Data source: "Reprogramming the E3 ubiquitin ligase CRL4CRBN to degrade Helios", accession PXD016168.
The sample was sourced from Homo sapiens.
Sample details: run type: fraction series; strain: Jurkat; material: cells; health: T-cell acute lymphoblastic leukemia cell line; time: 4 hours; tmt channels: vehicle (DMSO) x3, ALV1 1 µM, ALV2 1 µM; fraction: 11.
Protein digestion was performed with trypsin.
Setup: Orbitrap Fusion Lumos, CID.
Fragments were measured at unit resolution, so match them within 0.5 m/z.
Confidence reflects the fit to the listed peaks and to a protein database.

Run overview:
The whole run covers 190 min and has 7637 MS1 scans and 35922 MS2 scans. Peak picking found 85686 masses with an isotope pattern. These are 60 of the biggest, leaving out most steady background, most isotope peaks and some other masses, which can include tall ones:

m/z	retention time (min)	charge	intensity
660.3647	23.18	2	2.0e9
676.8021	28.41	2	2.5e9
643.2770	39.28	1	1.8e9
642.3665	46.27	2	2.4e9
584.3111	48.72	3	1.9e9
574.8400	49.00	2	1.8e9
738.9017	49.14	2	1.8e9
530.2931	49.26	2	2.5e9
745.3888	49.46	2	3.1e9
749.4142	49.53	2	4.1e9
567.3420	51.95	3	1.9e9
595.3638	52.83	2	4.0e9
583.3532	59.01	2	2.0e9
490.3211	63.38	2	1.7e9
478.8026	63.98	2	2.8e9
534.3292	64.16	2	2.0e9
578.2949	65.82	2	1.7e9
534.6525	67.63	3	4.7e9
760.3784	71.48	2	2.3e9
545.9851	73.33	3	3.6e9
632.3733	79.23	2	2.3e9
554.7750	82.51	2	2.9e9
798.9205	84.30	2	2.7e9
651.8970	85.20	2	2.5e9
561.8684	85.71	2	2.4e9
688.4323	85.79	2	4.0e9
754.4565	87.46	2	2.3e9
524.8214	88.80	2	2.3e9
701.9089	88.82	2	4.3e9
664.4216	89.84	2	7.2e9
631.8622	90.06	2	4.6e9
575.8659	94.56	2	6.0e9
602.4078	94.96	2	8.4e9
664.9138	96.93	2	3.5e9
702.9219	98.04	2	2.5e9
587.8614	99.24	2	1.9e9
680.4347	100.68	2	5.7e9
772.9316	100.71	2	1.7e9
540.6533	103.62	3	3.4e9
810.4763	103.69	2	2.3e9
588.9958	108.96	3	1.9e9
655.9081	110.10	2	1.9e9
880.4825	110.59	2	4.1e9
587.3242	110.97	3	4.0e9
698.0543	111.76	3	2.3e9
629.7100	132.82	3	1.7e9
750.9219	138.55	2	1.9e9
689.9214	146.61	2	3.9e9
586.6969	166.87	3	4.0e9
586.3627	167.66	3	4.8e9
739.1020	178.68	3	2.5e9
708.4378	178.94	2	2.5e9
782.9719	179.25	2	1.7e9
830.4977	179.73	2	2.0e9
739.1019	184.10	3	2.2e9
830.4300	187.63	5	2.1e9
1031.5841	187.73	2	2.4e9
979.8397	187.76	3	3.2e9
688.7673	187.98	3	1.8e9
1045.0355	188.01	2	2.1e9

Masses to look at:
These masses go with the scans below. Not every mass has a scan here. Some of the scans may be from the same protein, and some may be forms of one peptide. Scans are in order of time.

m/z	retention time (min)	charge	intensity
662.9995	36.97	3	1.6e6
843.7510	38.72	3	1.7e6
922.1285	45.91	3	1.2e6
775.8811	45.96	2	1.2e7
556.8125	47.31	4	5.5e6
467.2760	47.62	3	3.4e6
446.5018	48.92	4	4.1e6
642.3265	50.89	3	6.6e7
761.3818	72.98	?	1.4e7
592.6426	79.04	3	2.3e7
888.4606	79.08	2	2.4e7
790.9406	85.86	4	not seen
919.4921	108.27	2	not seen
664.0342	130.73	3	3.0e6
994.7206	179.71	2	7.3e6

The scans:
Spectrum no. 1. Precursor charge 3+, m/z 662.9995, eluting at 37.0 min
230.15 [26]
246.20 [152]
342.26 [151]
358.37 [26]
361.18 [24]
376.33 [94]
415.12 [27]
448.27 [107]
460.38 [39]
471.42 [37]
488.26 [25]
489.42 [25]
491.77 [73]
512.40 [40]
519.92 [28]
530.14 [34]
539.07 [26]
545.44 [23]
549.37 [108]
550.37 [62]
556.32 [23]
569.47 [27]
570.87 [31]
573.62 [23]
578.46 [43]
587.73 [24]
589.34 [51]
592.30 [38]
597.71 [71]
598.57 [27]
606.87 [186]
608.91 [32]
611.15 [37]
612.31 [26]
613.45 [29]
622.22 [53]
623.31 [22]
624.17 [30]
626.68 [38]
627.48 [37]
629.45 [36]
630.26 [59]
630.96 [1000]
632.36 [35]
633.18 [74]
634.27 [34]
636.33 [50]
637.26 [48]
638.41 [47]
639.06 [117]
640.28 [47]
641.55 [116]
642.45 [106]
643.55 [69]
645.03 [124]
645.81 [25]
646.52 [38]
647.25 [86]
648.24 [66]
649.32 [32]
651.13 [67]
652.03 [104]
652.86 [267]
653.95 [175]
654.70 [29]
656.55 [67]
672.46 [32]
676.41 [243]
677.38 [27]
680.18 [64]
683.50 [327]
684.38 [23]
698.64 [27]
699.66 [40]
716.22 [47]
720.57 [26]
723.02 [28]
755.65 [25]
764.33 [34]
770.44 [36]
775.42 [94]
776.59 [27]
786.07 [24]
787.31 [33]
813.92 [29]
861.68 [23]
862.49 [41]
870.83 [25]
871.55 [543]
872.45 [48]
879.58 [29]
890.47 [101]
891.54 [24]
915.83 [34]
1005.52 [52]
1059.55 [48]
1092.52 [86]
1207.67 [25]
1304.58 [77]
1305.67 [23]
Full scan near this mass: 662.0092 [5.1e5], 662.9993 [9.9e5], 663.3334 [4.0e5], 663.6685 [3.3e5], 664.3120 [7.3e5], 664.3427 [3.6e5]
What each peak is:
246.20 y2 +AR
361.18 y3 +D
460.38 y4 +V
589.34 y5 +E
676.41 y6 +S
775.42 y7 +V
890.47 y8 +D
1005.52 y9 +D
1092.52 y10 +S
1304.58 y12 +PD
652.86 y12++
471.42 b2 +K(+229.16)I
683.50 b4 +PD
342.26 b4++
448.27 b6++ +PD
549.37 b8++ +SD
606.87 b9++ +D
813.92 b13++
871.55 b14++ +D
677.38 y6 isotope
684.38 b4 isotope
776.59 y7 isotope
891.54 y8 isotope
1305.67 y12 isotope
Best hit: K(+229.16)IPDPDSDDVSEVDAR (low) / (+229.16)-KIPDPDSDDVSEVDAR (low)
The site of the modification is ambiguous.
Protein: SWI/SNF-related matrix-associated actin-dependent regulator of chromatin subfamily A member 4 (SMARCA4, P51532)

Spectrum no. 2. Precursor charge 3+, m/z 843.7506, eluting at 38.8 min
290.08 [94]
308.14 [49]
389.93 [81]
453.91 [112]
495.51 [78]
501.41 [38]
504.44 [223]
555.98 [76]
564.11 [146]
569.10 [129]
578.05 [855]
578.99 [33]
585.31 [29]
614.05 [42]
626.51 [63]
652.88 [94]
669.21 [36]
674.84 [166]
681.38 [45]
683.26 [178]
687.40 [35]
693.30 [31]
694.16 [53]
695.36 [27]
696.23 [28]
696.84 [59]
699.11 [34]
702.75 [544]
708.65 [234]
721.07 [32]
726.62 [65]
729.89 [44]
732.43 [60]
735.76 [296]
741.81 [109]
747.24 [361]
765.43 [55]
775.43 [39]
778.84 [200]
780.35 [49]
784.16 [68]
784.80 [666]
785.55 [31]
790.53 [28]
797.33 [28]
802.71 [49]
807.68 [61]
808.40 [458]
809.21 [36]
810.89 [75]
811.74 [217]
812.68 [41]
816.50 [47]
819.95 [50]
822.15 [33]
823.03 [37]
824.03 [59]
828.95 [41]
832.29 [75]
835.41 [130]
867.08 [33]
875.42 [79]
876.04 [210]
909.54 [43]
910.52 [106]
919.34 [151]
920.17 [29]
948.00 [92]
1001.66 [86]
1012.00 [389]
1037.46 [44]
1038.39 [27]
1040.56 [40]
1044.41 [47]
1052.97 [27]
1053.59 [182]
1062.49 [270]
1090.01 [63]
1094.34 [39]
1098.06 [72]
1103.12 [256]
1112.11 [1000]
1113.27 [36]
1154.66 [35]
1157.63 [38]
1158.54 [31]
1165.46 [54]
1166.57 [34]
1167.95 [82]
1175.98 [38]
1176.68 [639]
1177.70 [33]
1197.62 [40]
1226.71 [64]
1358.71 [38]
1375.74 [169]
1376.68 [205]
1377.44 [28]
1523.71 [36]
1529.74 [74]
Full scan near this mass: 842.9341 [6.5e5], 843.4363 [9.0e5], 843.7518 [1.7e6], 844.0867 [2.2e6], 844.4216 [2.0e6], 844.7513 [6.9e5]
What each peak is:
308.14 y2 +EC(+57.02)
693.30 y6
780.35 y7 +S
1037.46 y9 +QE
1165.46 y10 +Q
1375.74 y12 +PL
389.93 b5++
453.91 b6++ +Q
504.44 b7++ +T
1154.66 b8 +F
578.05 b8++
683.26 b10++ +PL
747.24 b11++ +Q
875.42 b13++ +QE
919.34 b14++ +S
1012.00 b16++ +GQ
1062.49 b17++ +T
708.65 b17+++
741.81 b18+++ +V
784.80 b19+++ +E
290.08 y2-H2O
1038.39 y9 isotope
1166.57 y10 isotope
Best hit: (+229.16)-RPASHQTFPLQQESGQTVEC(+57.02) (very high)
Protein: Protein argonaute-2 (AGO2, Q9UKV8)

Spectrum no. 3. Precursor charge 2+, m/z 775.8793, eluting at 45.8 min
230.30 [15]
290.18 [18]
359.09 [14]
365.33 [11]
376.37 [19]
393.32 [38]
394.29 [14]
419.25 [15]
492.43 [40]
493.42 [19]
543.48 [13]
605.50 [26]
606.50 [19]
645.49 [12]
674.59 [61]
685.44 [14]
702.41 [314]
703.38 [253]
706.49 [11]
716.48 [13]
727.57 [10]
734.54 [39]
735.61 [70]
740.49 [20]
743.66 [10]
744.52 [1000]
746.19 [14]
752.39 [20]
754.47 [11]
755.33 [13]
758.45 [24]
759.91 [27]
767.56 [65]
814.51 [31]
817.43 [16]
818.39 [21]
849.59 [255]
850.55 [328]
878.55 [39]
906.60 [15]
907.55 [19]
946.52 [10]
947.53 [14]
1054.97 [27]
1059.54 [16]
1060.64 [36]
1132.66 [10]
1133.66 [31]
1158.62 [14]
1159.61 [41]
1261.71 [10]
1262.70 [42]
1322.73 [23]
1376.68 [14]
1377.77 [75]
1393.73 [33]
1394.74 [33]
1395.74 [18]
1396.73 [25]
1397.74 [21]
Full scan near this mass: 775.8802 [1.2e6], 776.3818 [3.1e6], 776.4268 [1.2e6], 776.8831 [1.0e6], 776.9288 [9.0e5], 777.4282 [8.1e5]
What each peak is:
419.25 y3 +EDR
702.41 y6 +GPE
393.32 b1 +(+229.16)-Y
492.43 b2 +V
605.50 b3 +L
734.54 b4 +E
849.59 b5 +D
906.60 b6 +G
1132.66 b8 +PE
1261.71 b9 +E
878.55 a6
394.29 b1 isotope
Best hit: (+229.16)-YVLEDGPEEDR (very high)
Protein: Tubulin-specific chaperone E (TBCE, Q15813)

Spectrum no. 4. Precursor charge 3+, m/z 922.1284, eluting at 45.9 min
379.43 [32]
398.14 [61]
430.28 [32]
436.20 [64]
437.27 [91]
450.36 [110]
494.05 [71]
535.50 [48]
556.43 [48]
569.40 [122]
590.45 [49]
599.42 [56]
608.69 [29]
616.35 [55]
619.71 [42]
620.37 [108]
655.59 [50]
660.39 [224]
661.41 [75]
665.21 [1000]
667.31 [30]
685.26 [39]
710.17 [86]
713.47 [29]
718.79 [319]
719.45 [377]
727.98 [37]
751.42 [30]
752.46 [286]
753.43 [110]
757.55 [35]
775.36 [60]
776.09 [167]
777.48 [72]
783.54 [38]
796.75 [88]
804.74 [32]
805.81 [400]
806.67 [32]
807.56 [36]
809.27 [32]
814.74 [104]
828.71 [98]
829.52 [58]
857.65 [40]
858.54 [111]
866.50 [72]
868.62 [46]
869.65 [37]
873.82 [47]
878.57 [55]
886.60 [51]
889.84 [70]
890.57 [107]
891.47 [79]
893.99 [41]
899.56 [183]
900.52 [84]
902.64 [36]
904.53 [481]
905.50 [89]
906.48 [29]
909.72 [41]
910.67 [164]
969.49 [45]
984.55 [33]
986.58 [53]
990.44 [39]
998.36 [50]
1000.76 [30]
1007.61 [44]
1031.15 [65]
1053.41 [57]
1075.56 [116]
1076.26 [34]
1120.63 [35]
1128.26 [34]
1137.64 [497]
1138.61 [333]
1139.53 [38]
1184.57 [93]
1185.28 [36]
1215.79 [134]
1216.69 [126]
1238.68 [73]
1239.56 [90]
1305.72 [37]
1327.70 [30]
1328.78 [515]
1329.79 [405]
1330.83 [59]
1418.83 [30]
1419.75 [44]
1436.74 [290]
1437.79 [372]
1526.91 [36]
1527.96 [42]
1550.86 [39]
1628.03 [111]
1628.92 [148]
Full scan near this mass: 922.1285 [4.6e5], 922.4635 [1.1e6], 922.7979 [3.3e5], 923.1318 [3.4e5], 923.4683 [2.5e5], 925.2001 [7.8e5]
What each peak is:
752.46 y7
866.50 y8 +N
1137.64 y11 +PSS
569.40 y11++
1238.68 y12 +T
1436.74 y14 +PT
718.79 y14++
660.39 b4
757.55 b5 +P
899.56 b7 +AA
450.36 b7++
986.58 b8 +S
1328.78 b11 +TQL
665.21 b11++
713.47 b12++ +P
1526.91 b13 +T
1628.03 b14 +T
814.74 b14++
1184.57 b22++
1120.63 y11-NH3
1419.75 y14-NH3
805.81 b14-H2O++
1215.79 b10 or y24-H2O++
753.43 y7 isotope
900.52 b7 isotope
1138.61 y11 isotope
1329.79 b11 isotope
1527.96 b13 isotope
Best hit: (+229.16)-SSQQPAASTQLPTTPSSNPSGLNQH (very high)
Protein: Peptide-N(4)-(N-acetyl-beta-glucosaminyl)asparagine amidase (NGLY1, Q96IV0)

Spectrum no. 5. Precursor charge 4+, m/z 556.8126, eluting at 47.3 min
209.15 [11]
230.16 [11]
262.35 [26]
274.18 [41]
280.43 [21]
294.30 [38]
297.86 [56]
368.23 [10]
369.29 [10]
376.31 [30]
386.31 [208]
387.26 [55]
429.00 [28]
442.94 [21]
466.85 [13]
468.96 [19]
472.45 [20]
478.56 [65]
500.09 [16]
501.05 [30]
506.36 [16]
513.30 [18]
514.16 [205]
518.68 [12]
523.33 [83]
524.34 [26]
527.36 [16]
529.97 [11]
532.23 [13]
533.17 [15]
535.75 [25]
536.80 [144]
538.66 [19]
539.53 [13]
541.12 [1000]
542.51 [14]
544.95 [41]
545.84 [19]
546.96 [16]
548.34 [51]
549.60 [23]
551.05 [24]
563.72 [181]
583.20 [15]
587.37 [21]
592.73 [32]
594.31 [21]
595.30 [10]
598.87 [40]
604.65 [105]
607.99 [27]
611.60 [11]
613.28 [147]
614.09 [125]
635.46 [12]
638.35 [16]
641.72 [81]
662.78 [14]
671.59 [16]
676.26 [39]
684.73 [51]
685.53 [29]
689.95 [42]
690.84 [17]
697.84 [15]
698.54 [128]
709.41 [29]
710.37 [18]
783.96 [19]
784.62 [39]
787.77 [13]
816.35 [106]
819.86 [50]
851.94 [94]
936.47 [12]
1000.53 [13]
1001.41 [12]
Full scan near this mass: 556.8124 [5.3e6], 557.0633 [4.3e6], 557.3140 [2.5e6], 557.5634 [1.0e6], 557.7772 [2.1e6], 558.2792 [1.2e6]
What each peak is:
386.31 y3 +PNR
523.33 y4 +H
262.35 y4++
594.31 y5 +A
297.86 y5++
709.41 y6 +D
429.00 y7++ +M(+15.99)
472.45 y8++ +S
501.05 y9++ +G
587.37 b1 +(+229.16)-K(+229.16)
294.30 b1++
442.94 b4++ +PSI
478.56 b5++ +A
514.16 b6++ +A
563.72 b7++ +V
613.28 b8++ +V
641.72 b9++ +G
816.35 b12++ +SM(+15.99)D
851.94 b13++ +A
387.26 y3 isotope
524.34 y4 isotope
595.30 y5 isotope
Best hit: (+229.16)-K(+229.16)PSIAAVVGSM(+15.99)DAHPNR (very high)
Protein: Protein argonaute-2 (AGO2, Q9UKV8)

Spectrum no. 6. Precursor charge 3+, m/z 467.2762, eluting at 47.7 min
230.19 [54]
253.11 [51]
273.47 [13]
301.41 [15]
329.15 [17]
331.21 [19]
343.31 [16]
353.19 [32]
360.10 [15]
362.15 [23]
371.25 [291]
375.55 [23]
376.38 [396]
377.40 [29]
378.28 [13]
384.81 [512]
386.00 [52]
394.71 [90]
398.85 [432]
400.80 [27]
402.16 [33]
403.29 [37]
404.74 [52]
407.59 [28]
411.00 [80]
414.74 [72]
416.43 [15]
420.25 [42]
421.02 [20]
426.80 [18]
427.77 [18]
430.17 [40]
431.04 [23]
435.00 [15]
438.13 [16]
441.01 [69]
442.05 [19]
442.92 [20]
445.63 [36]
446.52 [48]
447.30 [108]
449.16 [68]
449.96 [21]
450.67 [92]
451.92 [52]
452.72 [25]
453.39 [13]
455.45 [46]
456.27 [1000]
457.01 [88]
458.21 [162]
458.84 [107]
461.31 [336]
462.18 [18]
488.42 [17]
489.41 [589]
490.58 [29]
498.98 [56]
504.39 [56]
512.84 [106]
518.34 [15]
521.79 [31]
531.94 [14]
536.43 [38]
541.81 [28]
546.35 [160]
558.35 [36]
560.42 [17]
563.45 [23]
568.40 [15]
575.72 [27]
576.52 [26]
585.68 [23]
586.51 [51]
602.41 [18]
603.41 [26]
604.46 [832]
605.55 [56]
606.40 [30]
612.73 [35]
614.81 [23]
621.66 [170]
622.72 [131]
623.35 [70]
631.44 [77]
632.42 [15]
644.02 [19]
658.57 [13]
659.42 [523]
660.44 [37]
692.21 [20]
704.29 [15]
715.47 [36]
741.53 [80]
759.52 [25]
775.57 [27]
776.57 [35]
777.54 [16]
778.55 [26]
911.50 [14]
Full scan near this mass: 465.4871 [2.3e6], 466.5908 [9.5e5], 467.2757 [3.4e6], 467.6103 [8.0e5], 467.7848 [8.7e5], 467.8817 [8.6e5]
What each peak is:
376.38 y1 +K(+229.16)
489.41 y2 +L
604.46 y3 +D
741.53 y4 +H
371.25 y4++
536.43 y7++ +GC(+57.02)L
546.35 b3 +(+229.16)-VGC(+57.02)
659.42 b4 +L
398.85 b5++ +H
456.27 b6++ +D
512.84 b7++ +L
447.30 b6-H2O++
461.31 precursor-H2O+++
377.40 y1 isotope
490.58 y2 isotope
605.55 y3 isotope
660.44 b4 isotope
Best hit: (+229.16)-VGC(+57.02)LHDLK(+229.16) (very high)
Protein: Protein PTHB1 (BBS9, Q3SYG4)

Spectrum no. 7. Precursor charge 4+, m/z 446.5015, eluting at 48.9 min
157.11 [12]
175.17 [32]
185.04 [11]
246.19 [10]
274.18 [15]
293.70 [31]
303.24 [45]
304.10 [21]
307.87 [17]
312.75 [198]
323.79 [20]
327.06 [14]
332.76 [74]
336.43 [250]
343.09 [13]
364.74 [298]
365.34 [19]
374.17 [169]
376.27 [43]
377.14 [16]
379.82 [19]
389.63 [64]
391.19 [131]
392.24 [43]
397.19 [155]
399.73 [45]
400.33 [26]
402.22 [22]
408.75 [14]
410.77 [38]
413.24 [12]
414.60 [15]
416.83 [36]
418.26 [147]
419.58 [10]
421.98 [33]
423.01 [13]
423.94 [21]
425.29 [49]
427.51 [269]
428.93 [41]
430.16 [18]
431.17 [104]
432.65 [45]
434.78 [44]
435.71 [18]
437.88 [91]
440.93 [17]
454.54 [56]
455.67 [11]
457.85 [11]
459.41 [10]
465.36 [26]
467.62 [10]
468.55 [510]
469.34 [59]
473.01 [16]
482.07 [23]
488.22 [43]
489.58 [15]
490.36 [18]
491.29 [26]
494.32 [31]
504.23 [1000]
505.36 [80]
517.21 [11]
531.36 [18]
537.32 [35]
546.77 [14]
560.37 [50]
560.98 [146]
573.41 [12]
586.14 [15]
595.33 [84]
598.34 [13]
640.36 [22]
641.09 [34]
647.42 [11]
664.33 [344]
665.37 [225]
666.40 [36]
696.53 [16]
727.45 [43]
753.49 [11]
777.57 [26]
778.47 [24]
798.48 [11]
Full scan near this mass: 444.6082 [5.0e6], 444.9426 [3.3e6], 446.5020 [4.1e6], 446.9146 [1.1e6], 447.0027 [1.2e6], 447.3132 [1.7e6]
What each peak is:
175.17 y1 +R
391.19 y3 +SE
504.23 y4 +L
664.33 y5 +C(+57.02)
727.45 b4
468.55 b6++ +AH
312.75 b6+++
336.43 b7+++ +A
560.37 b8++ +L
640.36 b9++ +C(+57.02)
374.17 y3-NH3 or b8+++
392.24 y3 isotope
505.36 y4 isotope
Best hit: (+229.16)-RVEIAHALC(+57.02)LSER (very high)
Protein: Homeobox protein Hox-B4 (HOXB4, P17483)

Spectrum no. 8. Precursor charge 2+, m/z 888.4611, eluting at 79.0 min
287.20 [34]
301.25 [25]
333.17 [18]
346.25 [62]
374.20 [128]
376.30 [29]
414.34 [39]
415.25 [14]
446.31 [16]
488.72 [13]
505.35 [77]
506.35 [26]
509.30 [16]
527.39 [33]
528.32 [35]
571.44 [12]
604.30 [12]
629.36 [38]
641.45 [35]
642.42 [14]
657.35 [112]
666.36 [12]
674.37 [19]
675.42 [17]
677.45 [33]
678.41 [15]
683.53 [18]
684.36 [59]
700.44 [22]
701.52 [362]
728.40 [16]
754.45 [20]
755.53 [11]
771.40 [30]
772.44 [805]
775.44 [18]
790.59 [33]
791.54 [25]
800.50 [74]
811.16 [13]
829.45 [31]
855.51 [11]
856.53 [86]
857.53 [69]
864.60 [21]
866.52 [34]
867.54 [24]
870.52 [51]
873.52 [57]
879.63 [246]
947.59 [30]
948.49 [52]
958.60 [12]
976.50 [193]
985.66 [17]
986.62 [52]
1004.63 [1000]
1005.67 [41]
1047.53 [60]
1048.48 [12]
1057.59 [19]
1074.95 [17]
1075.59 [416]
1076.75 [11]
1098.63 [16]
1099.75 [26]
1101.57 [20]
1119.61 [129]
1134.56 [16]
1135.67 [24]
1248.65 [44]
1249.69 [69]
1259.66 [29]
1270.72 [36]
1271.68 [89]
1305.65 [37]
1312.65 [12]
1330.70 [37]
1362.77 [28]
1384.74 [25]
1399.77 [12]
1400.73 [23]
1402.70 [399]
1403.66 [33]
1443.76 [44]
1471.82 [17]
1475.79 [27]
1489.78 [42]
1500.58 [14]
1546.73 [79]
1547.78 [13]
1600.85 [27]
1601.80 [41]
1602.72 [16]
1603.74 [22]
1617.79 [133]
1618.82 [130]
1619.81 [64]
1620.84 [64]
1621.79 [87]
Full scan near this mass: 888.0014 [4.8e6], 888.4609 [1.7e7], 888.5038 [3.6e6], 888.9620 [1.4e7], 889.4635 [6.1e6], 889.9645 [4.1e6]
What each peak is:
446.31 y4
701.52 y7 +PSA
800.50 y8 +V
947.59 y9 +F
1004.63 y10 +G
1119.61 y11 +D
1248.65 y12 +E
1305.65 y13 +G
1402.70 y14 +P
1489.78 y15 +S
287.20 b1 +(+229.16)-G
374.20 b2 +S
528.32 b4 +PG
657.35 b5 +E
772.44 b6 +D
829.45 b7 +G
976.50 b8 +F
1075.59 b9 +V
1259.66 b11 +PS
1330.70 b12 +A
1443.76 b13 +L
1601.80 b15 +GT
684.36 y7-NH3
986.62 y10-H2O
1384.74 y14-H2O
346.25 a2
629.36 a5
948.49 a8
1047.53 a9
879.63 precursor-H2O++
1005.67 y10 isotope
1076.75 b9 isotope
1403.66 y14 isotope
1602.72 b15 isotope
Best hit: (+229.16)-GSPGEDGFVPSALGTR (very high)
Protein: EEF1A lysine methyltransferase 2 (EEF1AKMT2, Q5JPI9)

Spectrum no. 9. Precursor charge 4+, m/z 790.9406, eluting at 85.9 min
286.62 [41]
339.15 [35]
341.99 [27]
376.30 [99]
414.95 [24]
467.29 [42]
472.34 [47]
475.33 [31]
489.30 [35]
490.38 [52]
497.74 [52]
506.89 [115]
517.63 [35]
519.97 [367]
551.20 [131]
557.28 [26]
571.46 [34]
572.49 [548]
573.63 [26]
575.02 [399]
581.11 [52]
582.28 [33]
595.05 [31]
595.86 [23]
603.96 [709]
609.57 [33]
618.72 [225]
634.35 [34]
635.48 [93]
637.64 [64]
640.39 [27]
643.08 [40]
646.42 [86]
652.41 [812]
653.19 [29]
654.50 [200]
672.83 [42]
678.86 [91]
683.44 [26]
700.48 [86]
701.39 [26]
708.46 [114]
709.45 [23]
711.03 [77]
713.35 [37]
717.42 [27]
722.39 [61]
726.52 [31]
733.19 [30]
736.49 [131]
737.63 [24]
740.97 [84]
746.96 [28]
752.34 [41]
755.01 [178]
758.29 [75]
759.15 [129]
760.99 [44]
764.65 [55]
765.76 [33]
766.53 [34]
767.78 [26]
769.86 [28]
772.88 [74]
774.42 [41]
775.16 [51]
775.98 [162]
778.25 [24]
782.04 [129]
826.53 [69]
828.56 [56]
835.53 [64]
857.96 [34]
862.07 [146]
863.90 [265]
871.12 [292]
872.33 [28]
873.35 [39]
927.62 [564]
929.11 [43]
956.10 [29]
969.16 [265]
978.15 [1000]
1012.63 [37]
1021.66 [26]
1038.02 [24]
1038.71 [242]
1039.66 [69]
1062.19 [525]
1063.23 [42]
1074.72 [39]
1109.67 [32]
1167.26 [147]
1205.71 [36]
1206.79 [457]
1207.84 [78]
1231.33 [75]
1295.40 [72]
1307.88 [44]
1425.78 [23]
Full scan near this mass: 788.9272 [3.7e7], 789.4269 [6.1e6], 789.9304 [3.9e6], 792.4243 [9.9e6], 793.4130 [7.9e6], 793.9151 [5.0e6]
What each peak is:
376.30 y1 +K(+229.16)
475.33 y2 +V
572.49 y3 +P
700.48 y4 +Q
828.56 y5 +Q
1038.71 y7 +PI
519.97 y7++
1206.79 y9 +PA
603.96 y9++
1307.88 y10 +T
654.50 y10++
1012.63 b8
506.89 b8++
835.53 b15++
871.12 b16++ +A
927.62 b17++ +I
978.15 b18++ +T
1062.19 b20++ +PA
1167.26 b22++ +PI
1295.40 b24++ +QQ
775.98 b14-H2O++
862.07 b16-H2O++
969.16 b18-H2O++
573.63 y3 isotope
701.39 y4 isotope
1039.66 y7 isotope
1207.84 y9 isotope
Best hit: (+229.16)-ASHSANSQPSATTVTAITPAPIQQPVK(+229.16) (very high)
Protein: Serine/threonine-protein kinase LATS1 (LATS1, O95835)

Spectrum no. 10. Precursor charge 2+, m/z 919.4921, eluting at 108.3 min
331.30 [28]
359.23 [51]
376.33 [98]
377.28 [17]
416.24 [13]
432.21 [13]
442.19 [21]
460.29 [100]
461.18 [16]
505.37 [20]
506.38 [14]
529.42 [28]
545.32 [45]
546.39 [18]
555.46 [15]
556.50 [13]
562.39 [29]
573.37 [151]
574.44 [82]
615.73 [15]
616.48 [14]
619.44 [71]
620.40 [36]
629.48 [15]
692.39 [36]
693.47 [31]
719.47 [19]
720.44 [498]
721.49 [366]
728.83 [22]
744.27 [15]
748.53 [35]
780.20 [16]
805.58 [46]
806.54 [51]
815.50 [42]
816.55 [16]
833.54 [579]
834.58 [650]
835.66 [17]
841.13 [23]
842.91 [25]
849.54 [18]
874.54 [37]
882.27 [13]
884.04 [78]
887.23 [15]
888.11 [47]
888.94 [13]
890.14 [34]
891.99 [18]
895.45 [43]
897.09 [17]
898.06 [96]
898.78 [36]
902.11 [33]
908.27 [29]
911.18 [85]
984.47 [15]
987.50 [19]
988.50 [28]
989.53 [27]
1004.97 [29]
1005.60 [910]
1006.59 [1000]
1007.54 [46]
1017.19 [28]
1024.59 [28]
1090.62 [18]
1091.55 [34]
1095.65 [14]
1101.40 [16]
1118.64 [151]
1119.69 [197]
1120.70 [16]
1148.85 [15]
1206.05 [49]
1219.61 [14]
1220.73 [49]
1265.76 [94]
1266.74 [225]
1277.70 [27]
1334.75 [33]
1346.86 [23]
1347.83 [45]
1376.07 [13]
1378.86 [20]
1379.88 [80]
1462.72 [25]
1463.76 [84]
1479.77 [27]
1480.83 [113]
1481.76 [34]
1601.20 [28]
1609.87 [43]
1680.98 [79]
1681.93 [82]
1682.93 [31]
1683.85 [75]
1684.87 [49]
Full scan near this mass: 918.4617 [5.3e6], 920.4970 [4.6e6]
What each peak is:
376.33 y1 +K(+229.16)
505.37 y2 +E
619.44 y3 +N
748.53 y4 +E
1005.60 y6 +PC(+57.02)
1118.64 y7 +I
1265.76 y8 +F
1479.77 y10 +TL
359.23 b1 +(+229.16)-E
460.29 b2 +T
573.37 b3 +L
720.44 b4 +F
833.54 b5 +I
1090.62 b7 +PC(+57.02)
1462.72 b10 +ENE
988.50 y6-NH3
815.50 b5-H2O
331.30 a1
545.32 a3
692.39 a4
805.58 a5
377.28 y1 isotope
461.18 b2 isotope
620.40 y3 isotope
816.55 b5-H2O isotope
Best hit: (+229.16)-ETLFIPC(+57.02)ENEK(+229.16) (very high)
Protein: Peptide-N(4)-(N-acetyl-beta-glucosaminyl)asparagine amidase (NGLY1, Q96IV0)

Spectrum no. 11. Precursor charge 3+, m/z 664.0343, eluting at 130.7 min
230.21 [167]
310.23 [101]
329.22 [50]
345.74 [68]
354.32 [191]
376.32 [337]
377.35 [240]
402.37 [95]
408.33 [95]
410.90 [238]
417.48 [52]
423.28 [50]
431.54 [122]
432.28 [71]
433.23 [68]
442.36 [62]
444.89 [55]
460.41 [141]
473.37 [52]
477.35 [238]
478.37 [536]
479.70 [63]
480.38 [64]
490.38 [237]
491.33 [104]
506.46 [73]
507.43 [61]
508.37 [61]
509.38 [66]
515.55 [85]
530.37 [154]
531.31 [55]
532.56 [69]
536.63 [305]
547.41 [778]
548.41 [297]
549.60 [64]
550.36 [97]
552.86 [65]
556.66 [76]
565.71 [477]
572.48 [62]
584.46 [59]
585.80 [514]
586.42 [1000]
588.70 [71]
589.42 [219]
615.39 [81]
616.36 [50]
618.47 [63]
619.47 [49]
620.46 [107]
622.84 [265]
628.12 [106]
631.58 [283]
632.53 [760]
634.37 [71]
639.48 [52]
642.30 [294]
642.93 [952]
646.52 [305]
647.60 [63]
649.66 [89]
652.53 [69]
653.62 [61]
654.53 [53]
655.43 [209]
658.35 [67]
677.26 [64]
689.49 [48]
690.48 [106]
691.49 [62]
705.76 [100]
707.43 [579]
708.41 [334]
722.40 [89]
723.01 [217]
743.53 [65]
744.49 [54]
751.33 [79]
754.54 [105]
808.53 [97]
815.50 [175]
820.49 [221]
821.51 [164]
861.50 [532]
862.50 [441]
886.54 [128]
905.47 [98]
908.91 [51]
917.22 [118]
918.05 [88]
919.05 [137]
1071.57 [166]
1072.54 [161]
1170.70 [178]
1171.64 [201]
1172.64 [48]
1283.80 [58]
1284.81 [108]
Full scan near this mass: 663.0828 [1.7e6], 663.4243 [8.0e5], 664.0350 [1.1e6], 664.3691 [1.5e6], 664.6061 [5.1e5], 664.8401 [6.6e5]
What each peak is: -
Best hit: no reliable match

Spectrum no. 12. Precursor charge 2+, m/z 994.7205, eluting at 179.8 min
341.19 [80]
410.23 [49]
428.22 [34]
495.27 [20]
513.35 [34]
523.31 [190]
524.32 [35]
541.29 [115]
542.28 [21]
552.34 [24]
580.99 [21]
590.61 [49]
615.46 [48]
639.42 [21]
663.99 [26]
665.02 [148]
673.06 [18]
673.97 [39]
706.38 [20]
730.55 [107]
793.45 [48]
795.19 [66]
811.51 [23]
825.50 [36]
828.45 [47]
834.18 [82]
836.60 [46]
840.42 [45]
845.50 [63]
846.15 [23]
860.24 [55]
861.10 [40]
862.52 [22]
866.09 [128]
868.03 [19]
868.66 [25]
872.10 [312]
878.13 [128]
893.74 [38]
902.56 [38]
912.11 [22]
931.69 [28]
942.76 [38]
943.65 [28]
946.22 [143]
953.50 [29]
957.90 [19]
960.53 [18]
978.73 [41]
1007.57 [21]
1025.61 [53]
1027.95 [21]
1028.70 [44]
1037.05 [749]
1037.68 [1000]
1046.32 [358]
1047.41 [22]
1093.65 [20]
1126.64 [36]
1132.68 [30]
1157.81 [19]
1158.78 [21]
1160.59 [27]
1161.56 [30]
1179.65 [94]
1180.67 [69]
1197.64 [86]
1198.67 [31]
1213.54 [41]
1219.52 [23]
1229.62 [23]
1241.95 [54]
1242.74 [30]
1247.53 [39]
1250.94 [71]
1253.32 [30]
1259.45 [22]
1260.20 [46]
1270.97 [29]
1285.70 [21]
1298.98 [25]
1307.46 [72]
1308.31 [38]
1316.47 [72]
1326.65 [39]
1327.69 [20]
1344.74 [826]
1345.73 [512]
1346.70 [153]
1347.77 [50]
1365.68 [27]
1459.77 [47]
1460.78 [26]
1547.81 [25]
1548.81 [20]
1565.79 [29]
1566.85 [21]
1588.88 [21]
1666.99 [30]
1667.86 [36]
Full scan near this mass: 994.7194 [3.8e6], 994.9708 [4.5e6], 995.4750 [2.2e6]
What each peak is: -
Best hit: no reliable match

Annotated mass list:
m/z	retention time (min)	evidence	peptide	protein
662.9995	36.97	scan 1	K(+229.16)IPDPDSDDVSEVDAR (site uncertain)	SMARCA4
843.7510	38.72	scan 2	(+229.16)-RPASHQTFPLQQESGQTVEC(+57.02)	AGO2
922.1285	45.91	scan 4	(+229.16)-SSQQPAASTQLPTTPSSNPSGLNQH	NGLY1
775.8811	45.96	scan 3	(+229.16)-YVLEDGPEEDR	TBCE
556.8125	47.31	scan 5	(+229.16)-K(+229.16)PSIAAVVGSM(+15.99)DAHPNR	AGO2
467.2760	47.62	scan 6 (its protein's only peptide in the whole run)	(+229.16)-VGC(+57.02)LHDLK(+229.16)	BBS9 (rests on one peptide)
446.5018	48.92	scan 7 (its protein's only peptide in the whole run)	(+229.16)-RVEIAHALC(+57.02)LSER	HOXB4 (rests on one peptide)
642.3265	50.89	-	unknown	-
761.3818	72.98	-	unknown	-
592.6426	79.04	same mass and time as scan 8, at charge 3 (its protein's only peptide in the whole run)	(+229.16)-GSPGEDGFVPSALGTR	EEF1AKMT2 (rests on one peptide)
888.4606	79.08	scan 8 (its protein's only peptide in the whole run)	(+229.16)-GSPGEDGFVPSALGTR	EEF1AKMT2 (rests on one peptide)
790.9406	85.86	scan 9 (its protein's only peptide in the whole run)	(+229.16)-ASHSANSQPSATTVTAITPAPIQQPVK(+229.16)	LATS1 (rests on one peptide)
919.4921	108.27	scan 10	(+229.16)-ETLFIPC(+57.02)ENEK(+229.16)	NGLY1
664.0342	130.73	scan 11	unknown	-
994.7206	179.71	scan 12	unknown	-

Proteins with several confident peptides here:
- Scans 2 and 5: 2 peptides of Protein argonaute-2 (AGO2, Q9UKV8). These scans cover residues 287-306 and 608-624 of its 859 residues.
- Scans 4 and 10: 2 peptides of Peptide-N(4)-(N-acetyl-beta-glucosaminyl)asparagine amidase (NGLY1, Q96IV0). These scans cover residues 124-148 and 478-488 of its 654 residues.